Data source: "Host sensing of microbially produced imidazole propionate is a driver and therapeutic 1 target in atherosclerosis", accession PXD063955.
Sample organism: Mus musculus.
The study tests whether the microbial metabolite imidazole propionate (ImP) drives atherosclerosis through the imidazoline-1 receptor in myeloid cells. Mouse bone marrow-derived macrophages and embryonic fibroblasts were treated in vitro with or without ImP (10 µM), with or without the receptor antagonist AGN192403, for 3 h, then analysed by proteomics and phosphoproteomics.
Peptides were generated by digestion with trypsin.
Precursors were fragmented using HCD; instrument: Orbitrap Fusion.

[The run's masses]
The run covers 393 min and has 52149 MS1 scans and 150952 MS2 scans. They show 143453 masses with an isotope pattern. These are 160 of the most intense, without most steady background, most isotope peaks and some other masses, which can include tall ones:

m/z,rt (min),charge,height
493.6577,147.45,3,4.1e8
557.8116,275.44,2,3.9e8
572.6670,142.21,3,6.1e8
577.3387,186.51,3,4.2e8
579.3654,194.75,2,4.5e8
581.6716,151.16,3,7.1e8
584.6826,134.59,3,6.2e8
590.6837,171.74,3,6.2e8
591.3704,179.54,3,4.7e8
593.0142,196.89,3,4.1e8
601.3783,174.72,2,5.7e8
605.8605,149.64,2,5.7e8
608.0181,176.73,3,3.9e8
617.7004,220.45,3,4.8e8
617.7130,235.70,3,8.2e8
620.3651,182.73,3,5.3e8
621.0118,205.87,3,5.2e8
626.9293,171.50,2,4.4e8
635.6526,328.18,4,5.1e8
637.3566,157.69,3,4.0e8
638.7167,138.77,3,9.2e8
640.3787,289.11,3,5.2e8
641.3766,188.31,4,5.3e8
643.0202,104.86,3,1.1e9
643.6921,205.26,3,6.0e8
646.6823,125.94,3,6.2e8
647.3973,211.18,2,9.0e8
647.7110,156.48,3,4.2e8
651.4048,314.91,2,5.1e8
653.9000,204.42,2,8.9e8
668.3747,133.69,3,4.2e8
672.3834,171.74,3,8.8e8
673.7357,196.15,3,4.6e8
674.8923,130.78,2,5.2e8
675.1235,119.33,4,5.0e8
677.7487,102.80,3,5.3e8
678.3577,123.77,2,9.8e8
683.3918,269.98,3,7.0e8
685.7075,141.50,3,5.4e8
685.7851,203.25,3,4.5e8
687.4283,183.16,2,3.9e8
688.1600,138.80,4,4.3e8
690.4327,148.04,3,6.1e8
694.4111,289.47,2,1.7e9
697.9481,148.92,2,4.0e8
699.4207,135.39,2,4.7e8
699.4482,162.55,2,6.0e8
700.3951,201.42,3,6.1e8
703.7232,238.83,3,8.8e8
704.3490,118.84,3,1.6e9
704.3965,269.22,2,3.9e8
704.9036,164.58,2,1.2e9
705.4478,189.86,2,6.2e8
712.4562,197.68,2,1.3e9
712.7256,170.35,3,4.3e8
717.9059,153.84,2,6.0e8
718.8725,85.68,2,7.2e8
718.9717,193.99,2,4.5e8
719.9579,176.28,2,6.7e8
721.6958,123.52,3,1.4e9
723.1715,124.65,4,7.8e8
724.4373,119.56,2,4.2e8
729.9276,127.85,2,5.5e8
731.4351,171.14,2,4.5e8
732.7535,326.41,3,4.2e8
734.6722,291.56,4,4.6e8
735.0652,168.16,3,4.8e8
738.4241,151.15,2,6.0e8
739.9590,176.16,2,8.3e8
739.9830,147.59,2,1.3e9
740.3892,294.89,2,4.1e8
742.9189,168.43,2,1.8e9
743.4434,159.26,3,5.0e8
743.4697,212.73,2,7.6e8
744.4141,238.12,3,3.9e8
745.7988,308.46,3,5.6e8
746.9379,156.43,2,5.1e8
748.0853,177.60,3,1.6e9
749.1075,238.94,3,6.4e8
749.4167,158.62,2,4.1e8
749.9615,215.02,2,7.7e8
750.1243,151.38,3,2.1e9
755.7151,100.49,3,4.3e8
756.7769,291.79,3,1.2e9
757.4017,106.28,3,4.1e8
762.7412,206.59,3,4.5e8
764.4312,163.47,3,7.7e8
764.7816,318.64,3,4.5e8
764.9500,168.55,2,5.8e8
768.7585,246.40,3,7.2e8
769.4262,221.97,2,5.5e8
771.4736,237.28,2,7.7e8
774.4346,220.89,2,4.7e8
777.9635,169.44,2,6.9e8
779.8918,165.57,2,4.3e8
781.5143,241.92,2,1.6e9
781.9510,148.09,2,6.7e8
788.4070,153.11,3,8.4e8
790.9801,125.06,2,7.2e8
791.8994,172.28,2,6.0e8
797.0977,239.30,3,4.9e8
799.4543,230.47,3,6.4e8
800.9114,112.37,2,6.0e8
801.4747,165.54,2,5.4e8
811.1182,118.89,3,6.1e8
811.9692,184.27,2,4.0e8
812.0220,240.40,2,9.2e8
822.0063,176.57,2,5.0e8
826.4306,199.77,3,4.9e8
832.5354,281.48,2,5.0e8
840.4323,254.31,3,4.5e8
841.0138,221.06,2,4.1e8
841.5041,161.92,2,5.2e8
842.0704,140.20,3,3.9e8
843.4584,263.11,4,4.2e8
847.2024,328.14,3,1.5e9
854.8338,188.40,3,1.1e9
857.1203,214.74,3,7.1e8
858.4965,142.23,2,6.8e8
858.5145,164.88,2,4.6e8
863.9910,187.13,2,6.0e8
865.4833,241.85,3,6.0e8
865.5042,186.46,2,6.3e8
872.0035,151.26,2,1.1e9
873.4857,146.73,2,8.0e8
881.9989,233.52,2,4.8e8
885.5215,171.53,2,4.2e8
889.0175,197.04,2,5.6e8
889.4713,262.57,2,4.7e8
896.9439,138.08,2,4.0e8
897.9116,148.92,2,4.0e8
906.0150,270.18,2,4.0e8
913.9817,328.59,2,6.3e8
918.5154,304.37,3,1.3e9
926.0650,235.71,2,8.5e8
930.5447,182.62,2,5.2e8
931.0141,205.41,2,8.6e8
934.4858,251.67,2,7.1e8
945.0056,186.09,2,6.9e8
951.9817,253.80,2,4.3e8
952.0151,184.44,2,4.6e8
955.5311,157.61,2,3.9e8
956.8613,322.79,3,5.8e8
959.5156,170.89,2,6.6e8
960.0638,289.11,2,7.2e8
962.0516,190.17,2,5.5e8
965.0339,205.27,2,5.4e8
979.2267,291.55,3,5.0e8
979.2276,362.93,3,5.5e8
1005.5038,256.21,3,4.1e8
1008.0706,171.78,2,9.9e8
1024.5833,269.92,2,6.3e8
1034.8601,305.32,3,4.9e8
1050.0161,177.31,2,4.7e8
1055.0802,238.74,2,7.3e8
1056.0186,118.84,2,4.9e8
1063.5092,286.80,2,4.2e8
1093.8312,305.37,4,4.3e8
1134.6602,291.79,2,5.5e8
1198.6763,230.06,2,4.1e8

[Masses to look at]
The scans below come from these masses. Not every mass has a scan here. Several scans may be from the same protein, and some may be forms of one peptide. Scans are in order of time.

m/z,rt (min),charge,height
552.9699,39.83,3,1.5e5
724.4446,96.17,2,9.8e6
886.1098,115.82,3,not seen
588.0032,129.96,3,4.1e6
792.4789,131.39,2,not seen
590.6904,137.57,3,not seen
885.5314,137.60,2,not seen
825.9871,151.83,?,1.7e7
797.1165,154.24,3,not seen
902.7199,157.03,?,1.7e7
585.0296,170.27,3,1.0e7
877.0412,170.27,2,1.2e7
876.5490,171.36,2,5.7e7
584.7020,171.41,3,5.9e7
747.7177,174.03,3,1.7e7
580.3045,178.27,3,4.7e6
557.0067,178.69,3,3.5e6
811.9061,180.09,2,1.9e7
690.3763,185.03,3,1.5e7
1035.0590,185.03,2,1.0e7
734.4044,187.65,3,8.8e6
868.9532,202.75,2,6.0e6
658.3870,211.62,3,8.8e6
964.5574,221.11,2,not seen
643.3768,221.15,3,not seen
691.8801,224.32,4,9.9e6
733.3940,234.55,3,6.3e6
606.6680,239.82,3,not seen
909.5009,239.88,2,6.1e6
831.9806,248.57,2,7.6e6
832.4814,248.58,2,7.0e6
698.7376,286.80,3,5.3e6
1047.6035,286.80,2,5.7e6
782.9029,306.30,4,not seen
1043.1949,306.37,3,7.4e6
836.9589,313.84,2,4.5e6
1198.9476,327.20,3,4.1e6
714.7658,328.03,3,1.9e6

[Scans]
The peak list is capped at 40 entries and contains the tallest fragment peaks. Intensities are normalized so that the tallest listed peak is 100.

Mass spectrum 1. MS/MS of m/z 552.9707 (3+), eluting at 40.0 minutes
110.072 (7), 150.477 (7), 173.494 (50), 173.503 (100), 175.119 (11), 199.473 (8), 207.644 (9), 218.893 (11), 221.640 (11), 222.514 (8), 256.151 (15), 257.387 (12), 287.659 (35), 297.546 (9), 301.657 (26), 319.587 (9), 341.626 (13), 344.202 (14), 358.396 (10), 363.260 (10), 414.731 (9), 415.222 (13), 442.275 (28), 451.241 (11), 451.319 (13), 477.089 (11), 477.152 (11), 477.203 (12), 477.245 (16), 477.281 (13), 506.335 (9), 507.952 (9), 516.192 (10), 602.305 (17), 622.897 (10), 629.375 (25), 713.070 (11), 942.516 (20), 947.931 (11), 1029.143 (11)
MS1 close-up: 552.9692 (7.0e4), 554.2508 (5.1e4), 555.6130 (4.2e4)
Explained peaks:
175.119: y1
629.375: y6
942.516: y9
442.275: b1
221.640: b1 2+
602.305: b2
301.657: b2 2+
415.222: b4 2+
110.072: immonium H
Peptide matches:
1. (tmtpro)-HC(cam)INAQGQVAVR (0.99)
Protein: U3 small nucleolar RNA-associated protein 25 homolog (Utp25, Q8BTT6)

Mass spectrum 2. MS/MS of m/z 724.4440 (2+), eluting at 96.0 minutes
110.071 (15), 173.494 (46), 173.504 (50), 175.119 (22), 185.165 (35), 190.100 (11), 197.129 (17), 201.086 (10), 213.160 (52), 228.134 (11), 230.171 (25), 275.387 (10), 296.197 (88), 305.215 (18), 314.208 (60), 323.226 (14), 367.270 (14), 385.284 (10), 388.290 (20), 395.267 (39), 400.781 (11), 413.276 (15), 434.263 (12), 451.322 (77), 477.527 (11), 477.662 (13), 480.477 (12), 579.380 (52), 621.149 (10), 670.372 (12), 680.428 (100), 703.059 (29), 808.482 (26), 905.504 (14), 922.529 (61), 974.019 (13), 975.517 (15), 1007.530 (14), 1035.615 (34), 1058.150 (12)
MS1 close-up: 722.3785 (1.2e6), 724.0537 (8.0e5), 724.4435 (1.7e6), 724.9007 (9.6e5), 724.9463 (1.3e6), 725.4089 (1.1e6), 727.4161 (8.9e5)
Explained peaks:
451.322: y1
579.380: y2
680.428: y3
808.482: y4
922.529: y5
1035.615: y6
213.160: b2
314.208: b3
413.276: b4
905.504: y5-NH3
296.197: b3-H2O
395.267: b4-H2O
185.165: a2
385.284: a4
228.134: IN internal
305.215: whole tag
Peptide matches:
1. VLTVINQTQK(tmtpro) (0.99)
Protein: Large ribosomal subunit protein uL29 (Rpl35, Q6ZWV7)

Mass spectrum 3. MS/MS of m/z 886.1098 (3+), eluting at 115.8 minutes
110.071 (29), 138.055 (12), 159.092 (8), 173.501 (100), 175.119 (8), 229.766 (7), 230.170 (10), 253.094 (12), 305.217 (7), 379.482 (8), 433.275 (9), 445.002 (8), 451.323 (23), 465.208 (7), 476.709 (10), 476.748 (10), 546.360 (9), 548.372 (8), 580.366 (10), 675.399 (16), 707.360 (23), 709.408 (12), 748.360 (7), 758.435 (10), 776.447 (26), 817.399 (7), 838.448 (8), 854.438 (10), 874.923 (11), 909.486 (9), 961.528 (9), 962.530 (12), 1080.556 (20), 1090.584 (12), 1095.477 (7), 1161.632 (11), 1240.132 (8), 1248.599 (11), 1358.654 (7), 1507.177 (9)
Explained peaks:
451.323: y1
580.366: y2
709.408: y3
838.448: y4
909.486: y5
1080.556: y7
1358.654: y9
748.360: y10 2+
433.275: b1
546.360: b2
675.399: b3
776.447: b4
962.530: b5
1090.584: b6
1161.632: b7
707.360: b9 2+
817.399: b11 2+
758.435: b4-H2O
253.094: HD internal
110.071: immonium H
159.092: immonium W
305.217: whole tag
Peptide matches:
1. (tmtpro)-QLETWQAHDYGNAEEEK(tmtpro) (0.99)
Protein: Midasin (Mdn1, J3QMC5)

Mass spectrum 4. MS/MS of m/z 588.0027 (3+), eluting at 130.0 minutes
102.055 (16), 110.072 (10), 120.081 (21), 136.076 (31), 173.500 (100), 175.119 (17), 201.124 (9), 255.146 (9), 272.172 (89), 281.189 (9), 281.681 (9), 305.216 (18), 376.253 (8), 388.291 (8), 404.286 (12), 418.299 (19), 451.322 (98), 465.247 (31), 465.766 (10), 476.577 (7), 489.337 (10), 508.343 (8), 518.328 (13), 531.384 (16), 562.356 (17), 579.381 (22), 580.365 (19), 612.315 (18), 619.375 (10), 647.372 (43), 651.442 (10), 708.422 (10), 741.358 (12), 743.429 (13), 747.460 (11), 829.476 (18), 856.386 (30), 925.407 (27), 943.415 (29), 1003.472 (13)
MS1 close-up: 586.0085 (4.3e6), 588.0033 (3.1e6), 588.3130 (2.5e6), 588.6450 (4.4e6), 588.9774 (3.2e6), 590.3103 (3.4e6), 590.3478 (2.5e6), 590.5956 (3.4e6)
Explained peaks:
451.322: y1
580.365: y2
743.429: y3
418.299: b1
531.384: b2
747.460: b4
562.356: y2-H2O
281.681: y2-H2O 2+
102.055: immonium E
136.076: immonium Y
305.216: whole tag
Peptide matches:
1. (tmtpro)-LISENSAYEK(tmtpro) (0.99)
Protein: Chromatin assembly factor 1 subunit A (Chaf1a, Q9QWF0)
Probably mixed in: (tmtpro)-C(cam)FEDSLEQK(tmtpro), charge 3, m/z 588.64; its peaks: y2 579.381, b2 612.315, y3 708.422, b3 741.358, b4 856.386, b5 943.415

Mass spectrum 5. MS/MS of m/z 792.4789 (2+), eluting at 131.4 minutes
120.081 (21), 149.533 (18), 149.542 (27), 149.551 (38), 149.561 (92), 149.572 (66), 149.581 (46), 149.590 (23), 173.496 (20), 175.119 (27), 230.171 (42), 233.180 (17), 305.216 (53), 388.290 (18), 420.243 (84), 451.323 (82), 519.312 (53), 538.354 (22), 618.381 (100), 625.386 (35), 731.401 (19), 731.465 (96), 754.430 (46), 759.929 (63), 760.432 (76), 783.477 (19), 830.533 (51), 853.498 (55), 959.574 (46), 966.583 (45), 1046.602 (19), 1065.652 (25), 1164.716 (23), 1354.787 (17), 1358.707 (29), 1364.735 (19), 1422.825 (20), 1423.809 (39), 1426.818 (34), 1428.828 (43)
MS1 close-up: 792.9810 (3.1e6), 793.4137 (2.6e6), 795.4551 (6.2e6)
Explained peaks:
451.323: y1
538.354: y2
625.386: y3
754.430: y4
853.498: y5
966.583: y6
1065.652: y7
1164.716: y8
420.243: b1
519.312: b2
618.381: b3
731.465: b4
830.533: b5
959.574: b6
1046.602: b7
783.477: precursor-H2O 2+
305.216: whole tag
Peptide matches:
1. (tmtpro)-DVVIVESSK(tmtpro) (0.99)
Protein: Chromatin assembly factor 1 subunit A (Chaf1a, Q9QWF0)

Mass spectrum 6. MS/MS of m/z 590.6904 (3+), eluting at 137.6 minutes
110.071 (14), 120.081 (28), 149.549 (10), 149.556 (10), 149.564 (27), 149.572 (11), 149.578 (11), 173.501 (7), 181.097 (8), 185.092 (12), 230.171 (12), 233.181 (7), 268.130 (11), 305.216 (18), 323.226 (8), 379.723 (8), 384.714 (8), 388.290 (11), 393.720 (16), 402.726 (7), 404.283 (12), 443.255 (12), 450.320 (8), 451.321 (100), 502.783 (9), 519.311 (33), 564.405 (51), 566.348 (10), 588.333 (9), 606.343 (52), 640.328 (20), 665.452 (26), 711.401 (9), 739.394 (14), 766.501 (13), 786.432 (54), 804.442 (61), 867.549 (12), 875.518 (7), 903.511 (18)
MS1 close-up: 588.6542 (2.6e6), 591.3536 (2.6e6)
Explained peaks:
451.321: y1
564.405: y2
665.452: y3
766.501: y4
867.549: y5
404.283: b1
519.311: b2
606.343: b3
804.442: b5
903.511: b6
588.333: b3-H2O
786.432: b5-H2O
875.518: a6
185.092: SP internal
305.216: whole tag
Peptide matches:
1. (tmtpro)-VDSPTVTTTLK(tmtpro) (0.99)
Protein: Kinesin light chain 1 (Klc1, O88447)

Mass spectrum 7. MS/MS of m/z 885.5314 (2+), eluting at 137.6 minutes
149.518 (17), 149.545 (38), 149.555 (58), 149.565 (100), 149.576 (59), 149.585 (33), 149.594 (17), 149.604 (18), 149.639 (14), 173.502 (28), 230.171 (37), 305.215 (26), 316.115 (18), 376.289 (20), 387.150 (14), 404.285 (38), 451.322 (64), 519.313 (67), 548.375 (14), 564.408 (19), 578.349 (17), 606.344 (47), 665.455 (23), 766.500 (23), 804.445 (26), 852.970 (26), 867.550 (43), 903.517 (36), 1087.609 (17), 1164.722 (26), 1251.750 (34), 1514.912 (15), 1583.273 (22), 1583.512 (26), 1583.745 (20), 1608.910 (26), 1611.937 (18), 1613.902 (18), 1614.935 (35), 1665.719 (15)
Same neutral mass as scan 6, at another charge and at about the same time. The peaks in common include that scan's b3, b5, b6, y1, y2, y3, y4 and y5.
Explained peaks:
451.322: y1
564.408: y2
665.455: y3
766.500: y4
867.550: y5
1164.722: y8
1251.750: y9
404.285: b1
519.313: b2
606.344: b3
804.445: b5
903.517: b6
1087.609: b8-H2O
376.289: a1
578.349: a3
305.215: whole tag
Peptide matches:
1. (tmtpro)-VDSPTVTTTLK(tmtpro) (0.99)
Protein: Kinesin light chain 1 (Klc1, O88447)

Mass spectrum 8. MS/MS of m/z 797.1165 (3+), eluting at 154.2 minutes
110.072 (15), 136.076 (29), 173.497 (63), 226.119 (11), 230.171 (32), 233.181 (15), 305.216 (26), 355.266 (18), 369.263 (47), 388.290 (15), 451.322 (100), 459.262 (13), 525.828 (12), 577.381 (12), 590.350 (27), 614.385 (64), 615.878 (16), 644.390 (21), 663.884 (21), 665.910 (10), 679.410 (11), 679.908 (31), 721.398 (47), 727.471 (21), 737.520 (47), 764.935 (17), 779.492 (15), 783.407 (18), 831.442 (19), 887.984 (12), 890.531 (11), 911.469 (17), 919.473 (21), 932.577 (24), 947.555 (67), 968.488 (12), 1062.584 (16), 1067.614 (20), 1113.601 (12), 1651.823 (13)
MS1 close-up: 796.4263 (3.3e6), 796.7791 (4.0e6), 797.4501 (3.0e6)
Explained peaks:
451.322: y1
614.385: y2
727.471: y3
890.531: y4
947.555: y5
1062.584: y6
1651.823: y11
737.520: b1
369.263: b1 2+
525.828: b4 2+
590.350: b5 2+
663.884: b6 2+
721.398: b7 2+
831.442: b9 2+
887.984: b10 2+
136.076: immonium Y
305.216: whole tag
Peptide matches:
1. (tmtpro)-K(tmtpro)PSEEFN(deam)GYLYK(tmtpro) at M+1 (0.90)
Protein: StAR-related lipid transfer protein 4 (Stard4, Q99JV5)

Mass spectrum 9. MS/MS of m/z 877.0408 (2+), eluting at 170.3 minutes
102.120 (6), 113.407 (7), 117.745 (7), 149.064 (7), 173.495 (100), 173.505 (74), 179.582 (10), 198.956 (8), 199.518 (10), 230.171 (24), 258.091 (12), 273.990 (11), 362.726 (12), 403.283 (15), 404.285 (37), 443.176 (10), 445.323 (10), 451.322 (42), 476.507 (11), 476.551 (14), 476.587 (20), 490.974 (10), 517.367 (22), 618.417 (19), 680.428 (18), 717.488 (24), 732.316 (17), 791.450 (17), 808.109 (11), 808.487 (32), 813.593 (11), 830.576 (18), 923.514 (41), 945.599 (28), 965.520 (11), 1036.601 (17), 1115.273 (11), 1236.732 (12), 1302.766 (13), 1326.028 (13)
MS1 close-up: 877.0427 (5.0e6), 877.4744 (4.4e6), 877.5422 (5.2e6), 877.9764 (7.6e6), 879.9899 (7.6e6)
Against scan 2, this peptide measures about 305.19 Da heavier. Recurring here: scan 2's y1, y3 and y4.
Explained peaks:
451.322: y1
680.428: y3
808.487: y4
923.514: y5
1036.601: y6
404.285: b1
517.367: b2
618.417: b3
717.488: b4
830.576: b5
945.599: b6
1302.766: b9
Peptide matches:
1. (tmtpro)-VLTVIN(deam)QTQK(tmtpro) (0.99)
Protein: Large ribosomal subunit protein uL29 (Rpl35, Q6ZWV7)

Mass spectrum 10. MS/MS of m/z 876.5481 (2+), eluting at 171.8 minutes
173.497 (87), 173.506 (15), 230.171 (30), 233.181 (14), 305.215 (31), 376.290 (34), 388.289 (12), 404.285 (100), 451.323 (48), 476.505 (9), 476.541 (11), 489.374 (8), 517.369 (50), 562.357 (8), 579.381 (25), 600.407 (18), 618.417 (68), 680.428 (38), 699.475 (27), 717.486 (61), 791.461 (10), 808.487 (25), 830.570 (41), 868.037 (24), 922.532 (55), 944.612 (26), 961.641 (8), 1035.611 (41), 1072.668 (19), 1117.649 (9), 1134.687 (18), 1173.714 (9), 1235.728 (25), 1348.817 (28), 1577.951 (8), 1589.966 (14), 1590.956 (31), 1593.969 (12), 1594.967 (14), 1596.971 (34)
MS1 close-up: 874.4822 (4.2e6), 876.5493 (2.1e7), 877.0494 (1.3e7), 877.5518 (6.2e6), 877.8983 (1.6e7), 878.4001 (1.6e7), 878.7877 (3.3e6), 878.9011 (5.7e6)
Relative to scan 2, this peptide measures about 304.21 Da heavier. Recurring here: that scan's y1, y2, y3, y4, y5 and y6. Moved by the same mass: that scan's b2 to 517.369, b3 to 618.417, b4 to 717.486.
Explained peaks:
451.323: y1
579.381: y2
680.428: y3
808.487: y4
922.532: y5
1035.611: y6
1134.687: y7
1235.728: y8
1348.817: y9
404.285: b1
517.369: b2
618.417: b3
717.486: b4
830.570: b5
944.612: b6
1072.668: b7
1173.714: b8
562.357: y2-NH3
791.461: y4-NH3
1117.649: y7-NH3
600.407: b3-H2O
699.475: b4-H2O
376.290: a1
489.374: a2
868.037: precursor-NH3 2+
305.215: whole tag
Peptide matches:
1. (tmtpro)-VLTVINQTQK(tmtpro) (0.99)
Protein: Large ribosomal subunit protein uL29 (Rpl35, Q6ZWV7)

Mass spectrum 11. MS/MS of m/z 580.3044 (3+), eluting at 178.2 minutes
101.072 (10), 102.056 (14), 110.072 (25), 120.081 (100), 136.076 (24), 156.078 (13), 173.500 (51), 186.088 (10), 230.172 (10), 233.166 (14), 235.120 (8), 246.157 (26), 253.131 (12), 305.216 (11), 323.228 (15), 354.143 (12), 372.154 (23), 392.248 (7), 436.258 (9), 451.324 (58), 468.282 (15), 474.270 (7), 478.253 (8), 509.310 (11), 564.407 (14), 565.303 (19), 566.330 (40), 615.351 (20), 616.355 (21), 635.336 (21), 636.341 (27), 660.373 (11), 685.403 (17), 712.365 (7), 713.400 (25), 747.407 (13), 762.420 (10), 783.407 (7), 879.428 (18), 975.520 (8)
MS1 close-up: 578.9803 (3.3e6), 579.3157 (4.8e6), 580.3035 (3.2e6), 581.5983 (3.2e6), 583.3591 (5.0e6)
Explained peaks:
246.157: y2
474.270: y4
660.373: y6
747.407: y7
975.520: y9
436.258: b1
565.303: b2
636.341: b3
879.428: b5
101.072: immonium Q
102.056: immonium E
305.216: whole tag
Peptide matches:
1. (tmtpro)-MEAQDLSSVIDAR (0.99)
Protein: U3 small nucleolar RNA-associated protein 25 homolog (Utp25, Q8BTT6)

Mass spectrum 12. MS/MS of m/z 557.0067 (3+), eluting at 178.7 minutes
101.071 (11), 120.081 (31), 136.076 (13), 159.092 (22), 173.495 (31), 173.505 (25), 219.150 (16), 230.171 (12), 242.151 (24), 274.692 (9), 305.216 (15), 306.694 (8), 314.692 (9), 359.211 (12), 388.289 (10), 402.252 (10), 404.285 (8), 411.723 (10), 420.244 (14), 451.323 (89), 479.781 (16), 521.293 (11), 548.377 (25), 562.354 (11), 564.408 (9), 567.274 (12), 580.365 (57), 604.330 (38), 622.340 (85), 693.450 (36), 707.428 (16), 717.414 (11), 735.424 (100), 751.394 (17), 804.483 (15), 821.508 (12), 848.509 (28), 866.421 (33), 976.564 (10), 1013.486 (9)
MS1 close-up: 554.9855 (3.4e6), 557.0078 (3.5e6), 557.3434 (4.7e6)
Explained peaks:
451.323: y1
580.365: y2
693.450: y3
821.508: y4
420.244: b1
521.293: b2
622.340: b3
735.424: b4
848.509: b5
976.564: b6
562.354: y2-H2O
804.483: y4-NH3
402.252: y4-H2O 2+
604.330: b3-H2O
717.414: b4-H2O
707.428: a4
242.151: LQ internal
101.071: immonium Q
305.216: whole tag
Peptide matches:
1. (tmtpro)-DTTILQLEK(tmtpro) (0.99)
Protein: Protein regulator of cytokinesis 1 (Prc1, Q99K43)

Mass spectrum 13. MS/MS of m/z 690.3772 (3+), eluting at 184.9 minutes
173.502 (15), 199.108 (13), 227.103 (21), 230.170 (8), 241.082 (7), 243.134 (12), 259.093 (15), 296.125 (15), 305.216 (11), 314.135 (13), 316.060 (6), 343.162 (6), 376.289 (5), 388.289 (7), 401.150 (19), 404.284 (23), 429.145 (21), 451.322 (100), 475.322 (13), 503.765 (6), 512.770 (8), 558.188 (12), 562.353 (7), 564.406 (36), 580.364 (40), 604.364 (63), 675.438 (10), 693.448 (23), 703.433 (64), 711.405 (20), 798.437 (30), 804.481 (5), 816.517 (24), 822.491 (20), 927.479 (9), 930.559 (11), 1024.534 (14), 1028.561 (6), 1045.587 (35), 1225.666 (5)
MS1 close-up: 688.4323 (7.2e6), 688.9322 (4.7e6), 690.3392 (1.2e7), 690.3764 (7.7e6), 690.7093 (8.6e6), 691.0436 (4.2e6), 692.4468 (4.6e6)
Explained peaks:
451.322: y1
580.364: y2
711.405: y3
798.437: y4
927.479: y5
1024.534: y6
512.770: y6 2+
404.284: b1
475.322: b2
604.364: b3
703.433: b4
816.517: b5
930.559: b6
1045.587: b7
562.353: y2-H2O
503.765: y6-H2O 2+
1028.561: b7-NH3
376.289: a1
675.438: a4
199.108: PE-CO internal
227.103: PE internal
296.125: PES-H2O internal
314.135: PES internal
343.162: LND internal
305.216: whole tag
Peptide matches:
1. (tmtpro)-VAEVLNDPESMEK(tmtpro) (0.99)
Protein: Kinesin light chain 1 (Klc1, O88447)

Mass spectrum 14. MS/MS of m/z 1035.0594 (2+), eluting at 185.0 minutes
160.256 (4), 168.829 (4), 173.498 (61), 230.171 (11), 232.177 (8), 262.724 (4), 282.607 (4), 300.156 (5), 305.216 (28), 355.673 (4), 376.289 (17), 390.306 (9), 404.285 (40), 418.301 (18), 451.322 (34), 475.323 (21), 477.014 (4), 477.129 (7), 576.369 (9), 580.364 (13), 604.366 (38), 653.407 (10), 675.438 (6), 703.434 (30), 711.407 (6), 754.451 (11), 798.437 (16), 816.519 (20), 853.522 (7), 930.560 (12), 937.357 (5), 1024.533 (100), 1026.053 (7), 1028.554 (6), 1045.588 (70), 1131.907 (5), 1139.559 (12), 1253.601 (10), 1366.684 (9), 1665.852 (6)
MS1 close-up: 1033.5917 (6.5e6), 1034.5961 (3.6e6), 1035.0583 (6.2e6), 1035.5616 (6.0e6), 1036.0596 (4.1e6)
The same neutral mass as scan 13, in a different charge state and at about the same time. The peaks in common include that scan's b5, b6, b7, y1, y2, y3, y4 and y6.
Explained peaks:
451.322: y1
580.364: y2
711.407: y3
798.437: y4
1024.533: y6
1139.559: y7
1253.601: y8
1366.684: y9
1665.852: y12
404.285: b1
475.323: b2
604.366: b3
703.434: b4
816.519: b5
930.560: b6
1045.588: b7
1028.554: b7-NH3
376.289: a1
576.369: a3
675.438: a4
1026.053: precursor-H2O 2+
300.156: AEV internal
305.216: whole tag
Peptide matches:
1. (tmtpro)-VAEVLNDPESMEK(tmtpro) (0.99)
Protein: Kinesin light chain 1 (Klc1, O88447)

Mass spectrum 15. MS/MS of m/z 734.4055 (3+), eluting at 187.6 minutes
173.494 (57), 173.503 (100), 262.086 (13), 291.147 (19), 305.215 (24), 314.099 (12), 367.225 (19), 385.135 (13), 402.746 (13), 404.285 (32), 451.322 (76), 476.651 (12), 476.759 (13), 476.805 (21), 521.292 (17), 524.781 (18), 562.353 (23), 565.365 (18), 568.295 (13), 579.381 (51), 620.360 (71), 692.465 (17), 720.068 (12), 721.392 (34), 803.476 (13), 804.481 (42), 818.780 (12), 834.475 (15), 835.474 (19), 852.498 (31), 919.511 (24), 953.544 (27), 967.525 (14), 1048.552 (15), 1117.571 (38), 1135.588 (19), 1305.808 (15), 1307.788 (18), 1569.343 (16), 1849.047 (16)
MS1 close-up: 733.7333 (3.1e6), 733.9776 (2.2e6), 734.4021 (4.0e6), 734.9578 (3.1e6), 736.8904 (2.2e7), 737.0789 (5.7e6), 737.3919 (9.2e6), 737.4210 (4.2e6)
Explained peaks:
451.322: y1
579.381: y2
692.465: y3
852.498: y4
953.544: y5
521.292: b2
620.360: b3
804.481: b5
919.511: b6
1048.552: b7
1135.588: b8
562.353: y2-NH3
835.474: y4-NH3
1117.571: b8-H2O
262.086: TC(cam) internal
305.215: whole tag
Peptide matches:
1. (tmtpro)-SEVLADESITC(cam)LQK(tmtpro) (0.99)
Protein: Protein regulator of cytokinesis 1 (Prc1, Q99K43)

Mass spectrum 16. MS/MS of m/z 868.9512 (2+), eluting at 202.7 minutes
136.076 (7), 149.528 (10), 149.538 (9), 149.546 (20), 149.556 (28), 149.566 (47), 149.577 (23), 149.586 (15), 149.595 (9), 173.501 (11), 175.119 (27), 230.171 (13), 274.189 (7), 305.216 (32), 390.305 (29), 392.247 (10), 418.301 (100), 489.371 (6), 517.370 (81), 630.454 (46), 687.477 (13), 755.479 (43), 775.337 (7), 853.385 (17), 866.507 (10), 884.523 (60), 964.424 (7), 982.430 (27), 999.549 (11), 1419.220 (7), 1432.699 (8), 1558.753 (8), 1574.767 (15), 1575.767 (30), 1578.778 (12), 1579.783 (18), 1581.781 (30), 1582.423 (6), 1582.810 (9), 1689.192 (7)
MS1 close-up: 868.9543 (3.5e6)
Explained peaks:
175.119: y1
274.189: y2
755.479: y7
884.523: y8
999.549: y9
392.247: b1
853.385: b4
982.430: b5
866.507: y8-H2O
964.424: b5-H2O
305.216: whole tag
Peptide matches:
1. (tmtpro)-SC(cam)WDEPLSIAVR (0.99)
Protein: Acyl-coenzyme A thioesterase 1 (Acot1, O55137) (or a close relative)

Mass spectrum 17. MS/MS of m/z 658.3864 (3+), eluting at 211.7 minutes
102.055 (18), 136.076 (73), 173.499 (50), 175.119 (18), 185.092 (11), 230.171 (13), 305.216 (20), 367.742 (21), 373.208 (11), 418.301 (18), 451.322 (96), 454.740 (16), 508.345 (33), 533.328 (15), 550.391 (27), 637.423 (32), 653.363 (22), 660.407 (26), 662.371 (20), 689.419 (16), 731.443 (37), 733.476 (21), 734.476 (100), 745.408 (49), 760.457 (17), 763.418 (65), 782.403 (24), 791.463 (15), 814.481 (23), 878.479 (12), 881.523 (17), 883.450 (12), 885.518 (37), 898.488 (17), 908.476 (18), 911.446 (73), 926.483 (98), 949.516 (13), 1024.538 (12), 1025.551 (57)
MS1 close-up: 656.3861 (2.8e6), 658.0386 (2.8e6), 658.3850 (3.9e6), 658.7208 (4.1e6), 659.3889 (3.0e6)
Explained peaks:
451.322: y1
550.391: y2
637.423: y3
734.476: y4
367.742: y4 2+
418.301: b1
533.328: b2
662.371: b3
763.418: b4
926.483: b5
1025.551: b6
745.408: b4-H2O
908.476: b5-H2O
898.488: a5
185.092: PS internal
102.055: immonium E
136.076: immonium Y
305.216: whole tag
Peptide matches:
1. (tmtpro)-IDETYVLTPSVK(tmtpro) (0.99)
Protein: Midasin (Mdn1, J3QMC5)
Probably mixed in: (tmtpro)-FSNEEIAM(ox)ATVTALR, charge 3, m/z 658.35; its peaks: y1 175.119, b3 653.363, y6 660.407, y7 731.443, b4 782.403, y8 878.479, b5 911.446, y9 949.516, b6 1024.538

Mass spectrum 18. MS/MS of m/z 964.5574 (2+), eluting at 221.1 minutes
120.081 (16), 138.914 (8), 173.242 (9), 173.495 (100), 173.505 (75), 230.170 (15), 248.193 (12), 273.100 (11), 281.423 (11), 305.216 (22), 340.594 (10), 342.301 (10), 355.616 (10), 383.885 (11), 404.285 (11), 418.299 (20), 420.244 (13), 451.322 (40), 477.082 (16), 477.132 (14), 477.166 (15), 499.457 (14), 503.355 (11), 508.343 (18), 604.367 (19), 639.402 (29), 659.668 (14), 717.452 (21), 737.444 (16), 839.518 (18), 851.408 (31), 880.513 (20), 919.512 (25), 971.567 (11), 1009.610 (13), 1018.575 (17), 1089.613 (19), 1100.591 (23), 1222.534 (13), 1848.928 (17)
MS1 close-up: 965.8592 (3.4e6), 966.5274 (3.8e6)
Explained peaks:
451.322: y1
639.402: y3
839.518: y5
418.299: b1
604.367: b3
717.452: b4
919.512: b6
1018.575: b7
1089.613: b8
305.216: whole tag
Peptide matches:
1. (tmtpro)-LEGLSDVASISTK(tmtpro) (0.90)
Protein: StAR-related lipid transfer protein 4 (Stard4, Q99JV5)

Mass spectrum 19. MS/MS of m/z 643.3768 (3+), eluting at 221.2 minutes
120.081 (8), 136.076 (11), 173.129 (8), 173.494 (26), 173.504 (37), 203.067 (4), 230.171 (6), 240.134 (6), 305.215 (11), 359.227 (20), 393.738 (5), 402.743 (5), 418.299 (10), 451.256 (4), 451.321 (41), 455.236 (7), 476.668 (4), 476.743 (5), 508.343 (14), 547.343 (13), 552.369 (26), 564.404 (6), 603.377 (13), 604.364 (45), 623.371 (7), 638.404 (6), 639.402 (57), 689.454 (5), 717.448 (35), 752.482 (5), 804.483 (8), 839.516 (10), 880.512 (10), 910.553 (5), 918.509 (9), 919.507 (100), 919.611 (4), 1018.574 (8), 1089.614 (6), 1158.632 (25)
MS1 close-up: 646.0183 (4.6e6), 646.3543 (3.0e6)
The same neutral mass as scan 18, in a different charge state and at about the same time. Recurring here: scan 18's b3, b4, b6, b7, b8, y1, y3 and y5.
Explained peaks:
451.321: y1
552.369: y2
639.402: y3
752.482: y4
839.516: y5
910.553: y6
418.299: b1
547.343: b2
604.364: b3
717.448: b4
804.483: b5
919.507: b6
1018.574: b7
1089.614: b8
1158.632: b9-H2O
689.454: a4
203.067: SD internal
305.215: whole tag
Peptide matches:
1. (tmtpro)-LEGLSDVASISTK(tmtpro) (0.99)
Protein: StAR-related lipid transfer protein 4 (Stard4, Q99JV5)

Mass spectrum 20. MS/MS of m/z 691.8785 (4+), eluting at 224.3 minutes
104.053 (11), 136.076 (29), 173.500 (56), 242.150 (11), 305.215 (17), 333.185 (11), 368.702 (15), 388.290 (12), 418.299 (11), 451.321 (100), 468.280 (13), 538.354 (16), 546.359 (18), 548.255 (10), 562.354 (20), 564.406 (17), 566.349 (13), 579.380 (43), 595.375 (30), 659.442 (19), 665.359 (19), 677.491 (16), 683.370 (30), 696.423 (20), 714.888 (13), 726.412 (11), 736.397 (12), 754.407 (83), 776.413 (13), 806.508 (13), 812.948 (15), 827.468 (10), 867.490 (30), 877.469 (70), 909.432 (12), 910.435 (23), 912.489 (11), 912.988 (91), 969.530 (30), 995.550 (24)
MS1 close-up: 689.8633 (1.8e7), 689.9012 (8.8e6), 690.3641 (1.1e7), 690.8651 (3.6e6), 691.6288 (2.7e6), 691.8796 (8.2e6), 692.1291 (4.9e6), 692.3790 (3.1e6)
Explained peaks:
451.321: y1
538.354: y2
595.375: y3
696.423: y4
827.468: y5
418.299: b1
546.359: b2
659.442: b3
714.888: b9 2+
812.948: b11 2+
877.469: b12 2+
912.988: b13 2+
969.530: b14 2+
754.407: b10-H2O 2+
242.150: QI internal
104.053: immonium M
305.215: whole tag
Peptide matches:
1. (tmtpro)-LQIPEEEREPVEAIMTGSK(tmtpro) (0.90)
Protein: Protein regulator of cytokinesis 1 (Prc1, Q99K43)

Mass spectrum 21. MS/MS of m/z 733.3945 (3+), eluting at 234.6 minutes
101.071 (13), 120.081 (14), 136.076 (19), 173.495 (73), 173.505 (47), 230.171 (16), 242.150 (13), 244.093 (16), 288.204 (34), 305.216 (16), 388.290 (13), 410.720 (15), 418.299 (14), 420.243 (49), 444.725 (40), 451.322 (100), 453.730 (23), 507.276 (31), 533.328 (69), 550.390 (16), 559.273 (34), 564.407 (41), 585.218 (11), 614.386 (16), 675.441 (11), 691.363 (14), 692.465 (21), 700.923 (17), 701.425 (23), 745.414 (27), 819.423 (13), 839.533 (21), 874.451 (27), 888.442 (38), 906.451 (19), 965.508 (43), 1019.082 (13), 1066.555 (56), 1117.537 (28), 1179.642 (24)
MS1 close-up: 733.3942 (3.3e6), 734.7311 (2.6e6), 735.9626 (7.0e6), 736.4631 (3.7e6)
Explained peaks:
288.204: y2
965.508: y8
1066.555: y9
1179.642: y10
420.243: b1
507.276: b2
691.363: b4
819.423: b5
906.451: b6
888.442: b6-H2O
101.071: immonium Q
136.076: immonium Y
305.216: whole tag
Peptide matches:
1. (tmtpro)-DSPSQSLLTGYIQTDLR (0.99)
Protein: StAR-related lipid transfer protein 4 (Stard4, Q99JV5)

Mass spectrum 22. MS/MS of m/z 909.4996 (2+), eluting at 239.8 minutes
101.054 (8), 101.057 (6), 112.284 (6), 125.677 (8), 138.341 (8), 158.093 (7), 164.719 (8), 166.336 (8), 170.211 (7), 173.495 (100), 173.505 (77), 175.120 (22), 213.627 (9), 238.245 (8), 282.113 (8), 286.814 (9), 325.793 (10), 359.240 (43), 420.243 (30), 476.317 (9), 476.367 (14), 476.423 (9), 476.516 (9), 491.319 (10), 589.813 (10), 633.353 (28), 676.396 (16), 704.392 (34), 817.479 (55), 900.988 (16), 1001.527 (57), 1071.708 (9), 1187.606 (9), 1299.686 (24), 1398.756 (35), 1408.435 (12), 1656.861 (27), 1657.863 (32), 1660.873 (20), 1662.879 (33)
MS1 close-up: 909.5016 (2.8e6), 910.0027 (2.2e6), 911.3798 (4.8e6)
Explained peaks:
175.120: y1
359.240: y3
1001.527: y9
1299.686: y12
1398.756: y13
420.243: b1
633.353: b3
704.392: b4
817.479: b5
158.093: y1-NH3
491.319: a2
676.396: a4
900.988: precursor-NH3 2+
Peptide matches:
1. (tmtpro)-DVNALPETLSDALR (0.99)
Protein: Midasin (Mdn1, J3QMC5)

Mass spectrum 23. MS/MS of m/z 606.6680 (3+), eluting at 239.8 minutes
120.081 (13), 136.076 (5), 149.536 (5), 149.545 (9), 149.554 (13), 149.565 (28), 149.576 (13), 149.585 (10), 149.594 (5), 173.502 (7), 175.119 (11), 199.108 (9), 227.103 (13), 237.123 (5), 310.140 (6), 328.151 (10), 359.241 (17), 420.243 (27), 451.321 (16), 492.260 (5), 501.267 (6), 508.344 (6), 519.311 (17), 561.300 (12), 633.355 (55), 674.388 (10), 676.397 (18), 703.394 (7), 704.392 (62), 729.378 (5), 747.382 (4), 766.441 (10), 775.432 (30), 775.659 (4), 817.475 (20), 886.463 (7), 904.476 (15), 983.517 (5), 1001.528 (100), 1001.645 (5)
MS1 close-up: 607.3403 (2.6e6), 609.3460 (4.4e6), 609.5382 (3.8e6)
Same neutral mass as scan 22, at another charge and at about the same time. Recurring here: scan 22's b1, b3, b4, b5, y1, y3 and y9.
Explained peaks:
175.119: y1
359.241: y3
561.300: y5
674.388: y6
775.432: y7
904.476: y8
1001.528: y9
501.267: y9 2+
420.243: b1
519.311: b2
633.355: b3
704.392: b4
817.475: b5
886.463: y8-H2O
983.517: y9-H2O
492.260: y9-H2O 2+
676.397: a4
199.108: PE-CO internal
227.103: PE internal
310.140: PET-H2O internal
328.151: PET internal
Peptide matches:
1. (tmtpro)-DVNALPETLSDALR (0.99)
Protein: Midasin (Mdn1, J3QMC5)

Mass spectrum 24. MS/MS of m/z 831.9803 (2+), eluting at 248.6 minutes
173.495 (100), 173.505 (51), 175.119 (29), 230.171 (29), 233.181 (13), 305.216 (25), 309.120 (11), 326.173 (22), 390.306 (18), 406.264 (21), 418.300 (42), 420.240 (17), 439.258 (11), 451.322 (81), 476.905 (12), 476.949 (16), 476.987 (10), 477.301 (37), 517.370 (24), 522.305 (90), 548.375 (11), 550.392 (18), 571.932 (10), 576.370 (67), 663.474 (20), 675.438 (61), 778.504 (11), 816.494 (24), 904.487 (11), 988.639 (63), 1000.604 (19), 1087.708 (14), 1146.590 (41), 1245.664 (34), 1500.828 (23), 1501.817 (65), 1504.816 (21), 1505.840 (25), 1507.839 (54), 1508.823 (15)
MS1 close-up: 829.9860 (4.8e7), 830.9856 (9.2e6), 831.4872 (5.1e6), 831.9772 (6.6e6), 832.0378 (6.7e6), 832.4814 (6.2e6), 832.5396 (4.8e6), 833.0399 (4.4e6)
Explained peaks:
175.119: y1
522.305: y4
904.487: y8
1146.590: y11
1245.664: y12
418.300: b1
517.370: b2
816.494: b6
390.306: a1
326.173: PID internal
305.216: whole tag
Peptide matches:
1. (tmtpro)-LVGGQGPIDSFLR (0.99)
Protein: Chromatin assembly factor 1 subunit A (Chaf1a, Q9QWF0)

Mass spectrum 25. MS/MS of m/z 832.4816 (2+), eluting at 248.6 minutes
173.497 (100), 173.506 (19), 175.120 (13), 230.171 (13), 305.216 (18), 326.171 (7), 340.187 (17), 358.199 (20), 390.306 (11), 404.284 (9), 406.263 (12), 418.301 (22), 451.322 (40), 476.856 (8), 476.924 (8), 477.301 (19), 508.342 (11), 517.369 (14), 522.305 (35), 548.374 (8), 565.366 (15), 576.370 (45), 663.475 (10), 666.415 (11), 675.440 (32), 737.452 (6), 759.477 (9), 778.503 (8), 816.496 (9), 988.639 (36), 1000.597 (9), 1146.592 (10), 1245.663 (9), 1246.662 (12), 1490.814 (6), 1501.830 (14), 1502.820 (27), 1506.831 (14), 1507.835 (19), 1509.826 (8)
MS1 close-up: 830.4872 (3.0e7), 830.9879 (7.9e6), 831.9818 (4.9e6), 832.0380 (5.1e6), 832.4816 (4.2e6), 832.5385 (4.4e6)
Explained peaks:
175.120: y1
522.305: y4
1146.592: y11
1245.663: y12
418.301: b1
517.369: b2
759.477: b5
816.496: b6
390.306: a1
305.216: whole tag
1246.662: y12 isotope
Peptide matches:
1. (tmtpro)-LVGGQGPIDSFLR at M+1 (0.99)
Protein: Chromatin assembly factor 1 subunit A (Chaf1a, Q9QWF0)

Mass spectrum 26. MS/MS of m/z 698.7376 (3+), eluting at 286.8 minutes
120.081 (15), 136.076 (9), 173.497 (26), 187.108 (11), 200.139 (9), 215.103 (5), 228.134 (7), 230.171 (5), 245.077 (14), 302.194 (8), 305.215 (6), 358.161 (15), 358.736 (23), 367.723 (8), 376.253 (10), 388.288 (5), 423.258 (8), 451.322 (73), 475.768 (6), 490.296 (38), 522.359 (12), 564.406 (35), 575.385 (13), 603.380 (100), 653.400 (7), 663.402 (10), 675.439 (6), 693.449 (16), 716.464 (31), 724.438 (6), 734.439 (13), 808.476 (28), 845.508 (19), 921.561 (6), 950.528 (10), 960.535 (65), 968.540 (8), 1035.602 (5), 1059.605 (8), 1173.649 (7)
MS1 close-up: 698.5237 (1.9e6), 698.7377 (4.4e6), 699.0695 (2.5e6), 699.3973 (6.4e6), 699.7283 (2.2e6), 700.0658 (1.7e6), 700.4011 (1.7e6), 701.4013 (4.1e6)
Explained peaks:
451.322: y1
564.406: y2
693.449: y3
808.476: y4
921.561: y5
1035.602: y6
376.253: b1
490.296: b2
603.380: b3
716.464: b4
845.508: b5
960.535: b6
1059.605: b7
1173.649: b8
675.439: y3-H2O
575.385: a3
187.108: DV-CO internal
200.139: NI-CO internal
215.103: DV internal
228.134: NI internal
245.077: ED internal
358.161: LED internal
305.215: whole tag
Peptide matches:
1. (tmtpro)-ANILEDVNLDELK(tmtpro) (0.99)
Protein: Midasin (Mdn1, J3QMC5)
Probably mixed in: (tmtpro)-STGLAFSLYQAMAK(tmtpro), charge 3, m/z 699.40; its peaks: y2 522.359, y3 653.400, b4 663.402, y4 724.438, b5 734.439, b7 968.540

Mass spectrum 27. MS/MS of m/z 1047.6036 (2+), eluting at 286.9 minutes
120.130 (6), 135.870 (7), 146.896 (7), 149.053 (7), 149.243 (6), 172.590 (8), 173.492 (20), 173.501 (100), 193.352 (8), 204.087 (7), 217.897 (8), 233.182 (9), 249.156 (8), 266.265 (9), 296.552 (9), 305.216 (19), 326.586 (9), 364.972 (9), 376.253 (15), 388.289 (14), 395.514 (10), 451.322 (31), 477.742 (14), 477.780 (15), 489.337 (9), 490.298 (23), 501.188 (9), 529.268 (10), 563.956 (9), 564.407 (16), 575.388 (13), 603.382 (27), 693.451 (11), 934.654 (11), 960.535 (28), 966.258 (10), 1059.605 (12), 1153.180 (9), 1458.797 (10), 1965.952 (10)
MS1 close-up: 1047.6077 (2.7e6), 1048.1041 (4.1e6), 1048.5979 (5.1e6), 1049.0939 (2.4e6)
The same neutral mass as scan 26, in a different charge state and at about the same time. Recurring here: that scan's b1, b2, b3, b6, b7, y1, y2 and y3.
Explained peaks:
451.322: y1
564.407: y2
693.451: y3
376.253: b1
490.298: b2
603.382: b3
960.535: b6
1059.605: b7
575.388: a3
305.216: whole tag
Peptide matches:
1. (tmtpro)-ANILEDVNLDELK(tmtpro) (0.99)
Protein: Midasin (Mdn1, J3QMC5)

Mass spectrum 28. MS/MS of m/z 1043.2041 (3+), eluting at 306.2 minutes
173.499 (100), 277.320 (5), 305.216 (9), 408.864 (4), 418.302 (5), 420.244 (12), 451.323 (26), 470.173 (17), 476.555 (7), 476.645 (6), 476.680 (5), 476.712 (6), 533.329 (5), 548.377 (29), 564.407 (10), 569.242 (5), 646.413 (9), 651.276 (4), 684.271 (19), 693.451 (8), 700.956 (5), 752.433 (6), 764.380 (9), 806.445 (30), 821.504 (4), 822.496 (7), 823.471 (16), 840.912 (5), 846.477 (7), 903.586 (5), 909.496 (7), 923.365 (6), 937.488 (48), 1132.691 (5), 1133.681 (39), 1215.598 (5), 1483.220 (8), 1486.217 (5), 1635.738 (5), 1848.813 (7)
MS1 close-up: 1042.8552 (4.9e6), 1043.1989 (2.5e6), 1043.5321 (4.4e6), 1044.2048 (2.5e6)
Explained peaks:
451.323: y1
564.407: y2
693.451: y3
822.496: y4
1133.681: y7
420.244: b1
533.329: b2
646.413: b3
806.445: b4
937.488: b5
909.496: a5
470.173: PPC(cam)D internal
569.242: PPC(cam)DV internal
684.271: PPC(cam)DVD internal
305.216: whole tag
Peptide matches:
1. (tmtpro)-DILC(cam)MPPC(cam)DVDSTSVPTLEELK(tmtpro) (0.90)
Protein: Protein regulator of cytokinesis 1 (Prc1, Q99K43)

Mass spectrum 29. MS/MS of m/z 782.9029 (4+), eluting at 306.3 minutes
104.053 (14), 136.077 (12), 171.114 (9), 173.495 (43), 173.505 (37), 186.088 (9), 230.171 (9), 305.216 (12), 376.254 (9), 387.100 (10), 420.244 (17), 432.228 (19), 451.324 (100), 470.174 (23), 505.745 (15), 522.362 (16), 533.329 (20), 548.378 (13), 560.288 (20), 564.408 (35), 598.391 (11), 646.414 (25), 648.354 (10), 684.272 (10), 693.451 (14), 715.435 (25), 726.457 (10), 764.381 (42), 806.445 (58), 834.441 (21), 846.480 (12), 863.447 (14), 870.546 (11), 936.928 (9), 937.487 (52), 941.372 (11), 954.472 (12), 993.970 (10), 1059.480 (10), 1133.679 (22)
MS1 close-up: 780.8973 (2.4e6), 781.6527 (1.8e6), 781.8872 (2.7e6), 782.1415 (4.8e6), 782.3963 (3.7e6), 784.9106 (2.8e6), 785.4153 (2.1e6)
Explained peaks:
451.324: y1
564.408: y2
693.451: y3
1133.679: y7
420.244: b1
533.329: b2
646.414: b3
806.445: b4
937.487: b5
470.174: PPC(cam)D internal
684.272: PPC(cam)DVD internal
104.053: immonium M
305.216: whole tag
Peptide matches:
1. (tmtpro)-DILC(cam)MPPC(cam)DVDSTSVPTLEELK(tmtpro) at M+1 (0.90)
Protein: Protein regulator of cytokinesis 1 (Prc1, Q99K43)

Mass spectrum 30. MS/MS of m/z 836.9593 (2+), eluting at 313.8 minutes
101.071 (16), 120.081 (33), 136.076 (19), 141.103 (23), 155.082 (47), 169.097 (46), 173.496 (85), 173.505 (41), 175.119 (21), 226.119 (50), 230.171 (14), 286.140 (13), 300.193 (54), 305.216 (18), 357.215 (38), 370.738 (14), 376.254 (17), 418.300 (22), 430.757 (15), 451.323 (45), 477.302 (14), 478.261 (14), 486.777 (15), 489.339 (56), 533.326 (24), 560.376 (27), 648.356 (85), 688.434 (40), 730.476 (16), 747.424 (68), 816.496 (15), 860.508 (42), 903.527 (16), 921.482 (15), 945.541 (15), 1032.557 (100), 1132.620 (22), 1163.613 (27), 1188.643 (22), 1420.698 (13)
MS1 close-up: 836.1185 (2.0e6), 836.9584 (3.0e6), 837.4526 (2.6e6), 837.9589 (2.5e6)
Explained peaks:
300.193: y3
357.215: y4
418.300: b1
533.326: b2
648.356: b3
747.424: b4
860.508: b5
1032.557: b7
1188.643: b9
226.119: GPA internal
286.140: LGD internal
101.071: immonium Q
305.216: whole tag
Peptide matches:
1. (tmtpro)-LDDVLGDVGQGPAL (0.99)
Protein: O-phosphoseryl-tRNA(Sec) selenium transferase (Sepsecs, Q6P6M7)
Probably mixed in: (tmtpro)-AIAQSQSVQESMESLLQSIR, charge 3, m/z 837.11; its peaks: y1 175.119, b2 489.339, b3 560.376, b4 688.434, y7 816.496, b6 903.527, y8 945.541, y10 1163.613

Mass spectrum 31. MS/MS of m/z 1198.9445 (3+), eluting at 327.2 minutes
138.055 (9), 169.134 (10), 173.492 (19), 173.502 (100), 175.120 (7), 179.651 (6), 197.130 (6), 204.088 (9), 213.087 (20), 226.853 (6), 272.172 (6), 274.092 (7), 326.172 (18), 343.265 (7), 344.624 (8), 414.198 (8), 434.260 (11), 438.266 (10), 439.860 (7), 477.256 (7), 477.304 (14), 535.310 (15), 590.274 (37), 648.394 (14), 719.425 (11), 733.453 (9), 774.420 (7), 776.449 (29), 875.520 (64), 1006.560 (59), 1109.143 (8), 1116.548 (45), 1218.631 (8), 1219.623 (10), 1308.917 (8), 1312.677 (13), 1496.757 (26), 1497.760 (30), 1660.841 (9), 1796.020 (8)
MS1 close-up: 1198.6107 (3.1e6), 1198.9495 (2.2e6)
Explained peaks:
175.120: y1
590.274: y5
1116.548: y10
1312.677: y12
1496.757: y14
434.260: b1
535.310: b2
648.394: b3
719.425: b4
776.449: b5
875.520: b6
1006.560: b7
1218.631: b9
169.134: PV-CO internal
197.130: PV internal
213.087: PD internal
326.172: PDL internal
414.198: PTSQ internal
1497.760: y14 isotope
Peptide matches:
1. (tmtpro)-ETIAGVMPDLLSSDLSYPSPVPTSQLPSAC(cam)R at M+2 (0.90)
Protein: Midasin (Mdn1, J3QMC5)

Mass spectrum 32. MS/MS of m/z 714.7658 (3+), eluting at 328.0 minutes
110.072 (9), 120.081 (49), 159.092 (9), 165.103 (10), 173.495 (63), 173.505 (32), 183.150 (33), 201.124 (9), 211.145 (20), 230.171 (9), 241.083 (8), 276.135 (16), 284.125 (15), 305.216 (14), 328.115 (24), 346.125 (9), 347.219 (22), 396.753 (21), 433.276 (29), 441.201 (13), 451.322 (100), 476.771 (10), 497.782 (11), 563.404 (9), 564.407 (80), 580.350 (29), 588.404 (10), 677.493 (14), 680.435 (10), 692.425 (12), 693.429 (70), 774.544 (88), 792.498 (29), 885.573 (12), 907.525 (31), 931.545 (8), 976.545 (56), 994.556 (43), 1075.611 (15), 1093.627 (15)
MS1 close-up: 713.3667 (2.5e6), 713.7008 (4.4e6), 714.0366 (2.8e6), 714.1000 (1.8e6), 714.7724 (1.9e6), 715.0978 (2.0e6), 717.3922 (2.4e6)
Explained peaks:
451.322: y1
564.407: y2
677.493: y3
774.544: y4
433.276: b1
580.350: b2
693.429: b3
792.498: b4
907.525: b5
994.556: b6
1093.627: b7
885.573: y5-NH3
976.545: b6-H2O
1075.611: b7-H2O
183.150: PI-CO internal
211.145: PI internal
276.135: FQ internal
120.081: immonium F
305.216: whole tag
Peptide matches:
1. (tmtpro)-QFLVDSVFQPILK(tmtpro) (0.99)
Protein: Midasin (Mdn1, J3QMC5)

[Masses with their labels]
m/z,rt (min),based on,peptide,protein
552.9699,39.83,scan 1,(tmtpro)-HC(cam)INAQGQVAVR,Utp25
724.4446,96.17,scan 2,VLTVINQTQK(tmtpro),Rpl35
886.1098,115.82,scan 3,(tmtpro)-QLETWQAHDYGNAEEEK(tmtpro),Mdn1
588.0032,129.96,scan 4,(tmtpro)-LISENSAYEK(tmtpro),Chaf1a
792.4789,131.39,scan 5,(tmtpro)-DVVIVESSK(tmtpro),Chaf1a
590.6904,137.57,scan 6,(tmtpro)-VDSPTVTTTLK(tmtpro),Klc1
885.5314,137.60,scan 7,(tmtpro)-VDSPTVTTTLK(tmtpro),Klc1
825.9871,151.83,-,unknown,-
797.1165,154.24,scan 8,(tmtpro)-K(tmtpro)PSEEFN(deam)GYLYK(tmtpro) at M+1,Stard4
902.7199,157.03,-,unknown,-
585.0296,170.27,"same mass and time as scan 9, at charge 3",(tmtpro)-VLTVIN(deam)QTQK(tmtpro),Rpl35
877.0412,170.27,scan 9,(tmtpro)-VLTVIN(deam)QTQK(tmtpro),Rpl35
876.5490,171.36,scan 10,(tmtpro)-VLTVINQTQK(tmtpro),Rpl35
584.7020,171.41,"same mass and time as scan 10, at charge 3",(tmtpro)-VLTVINQTQK(tmtpro),Rpl35
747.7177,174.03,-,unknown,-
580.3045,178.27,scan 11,(tmtpro)-MEAQDLSSVIDAR,Utp25
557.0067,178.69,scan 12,(tmtpro)-DTTILQLEK(tmtpro),Prc1
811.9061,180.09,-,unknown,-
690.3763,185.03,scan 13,(tmtpro)-VAEVLNDPESMEK(tmtpro),Klc1
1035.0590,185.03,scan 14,(tmtpro)-VAEVLNDPESMEK(tmtpro),Klc1
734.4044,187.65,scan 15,(tmtpro)-SEVLADESITC(cam)LQK(tmtpro),Prc1
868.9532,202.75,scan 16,(tmtpro)-SC(cam)WDEPLSIAVR,Acot1 (or a close relative)
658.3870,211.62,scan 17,(tmtpro)-IDETYVLTPSVK(tmtpro),Mdn1
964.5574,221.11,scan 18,(tmtpro)-LEGLSDVASISTK(tmtpro),Stard4
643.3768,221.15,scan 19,(tmtpro)-LEGLSDVASISTK(tmtpro),Stard4
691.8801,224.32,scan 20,(tmtpro)-LQIPEEEREPVEAIMTGSK(tmtpro),Prc1
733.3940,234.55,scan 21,(tmtpro)-DSPSQSLLTGYIQTDLR,Stard4
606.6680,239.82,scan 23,(tmtpro)-DVNALPETLSDALR,Mdn1
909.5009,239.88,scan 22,(tmtpro)-DVNALPETLSDALR,Mdn1
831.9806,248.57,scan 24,(tmtpro)-LVGGQGPIDSFLR,Chaf1a
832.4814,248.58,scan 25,(tmtpro)-LVGGQGPIDSFLR at M+1,Chaf1a
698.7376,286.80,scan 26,(tmtpro)-ANILEDVNLDELK(tmtpro),Mdn1
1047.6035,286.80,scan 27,(tmtpro)-ANILEDVNLDELK(tmtpro),Mdn1
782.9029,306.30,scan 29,(tmtpro)-DILC(cam)MPPC(cam)DVDSTSVPTLEELK(tmtpro) at M+1,Prc1
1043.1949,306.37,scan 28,(tmtpro)-DILC(cam)MPPC(cam)DVDSTSVPTLEELK(tmtpro),Prc1
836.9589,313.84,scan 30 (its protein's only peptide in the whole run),(tmtpro)-LDDVLGDVGQGPAL,Sepsecs (rests on one peptide)
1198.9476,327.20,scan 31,(tmtpro)-ETIAGVMPDLLSSDLSYPSPVPTSQLPSAC(cam)R at M+2,Mdn1
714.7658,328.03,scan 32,(tmtpro)-QFLVDSVFQPILK(tmtpro),Mdn1

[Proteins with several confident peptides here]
- Scans 1 and 11: 2 peptides of U3 small nucleolar RNA-associated protein 25 homolog (Utp25, Q8BTT6). These scans cover residues 565-576 and 598-610 of its 772 residues.
- Scans 3, 17, 22, 23, 26, 27, 31 and 32: 6 peptides of Midasin (Mdn1, J3QMC5). These scans cover residues 1048-1059, 2866-2878, 4332-4362, 5253-5265, 5277-5293 and 5557-5570 of its 5582 residues.
- Scans 4, 5, 24 and 25: 3 peptides of Chromatin assembly factor 1 subunit A (Chaf1a, Q9QWF0). These scans cover residues 86-98, 515-523 and 774-783 of its 911 residues.
- Scans 6, 7, 13 and 14: 2 peptides of Kinesin light chain 1 (Klc1, O88447). These scans cover residues 457-467 and 505-517 of its 541 residues.
- Scans 8, 18, 19 and 21: 3 peptides of StAR-related lipid transfer protein 4 (Stard4, Q99JV5). These scans cover residues 17-29, 59-70 and 178-194 of its 224 residues.
- Scans 12, 15, 20, 28 and 29: 4 peptides of Protein regulator of cytokinesis 1 (Prc1, Q99K43). These scans cover residues 4-17, 93-101, 133-154 and 250-268 of its 603 residues.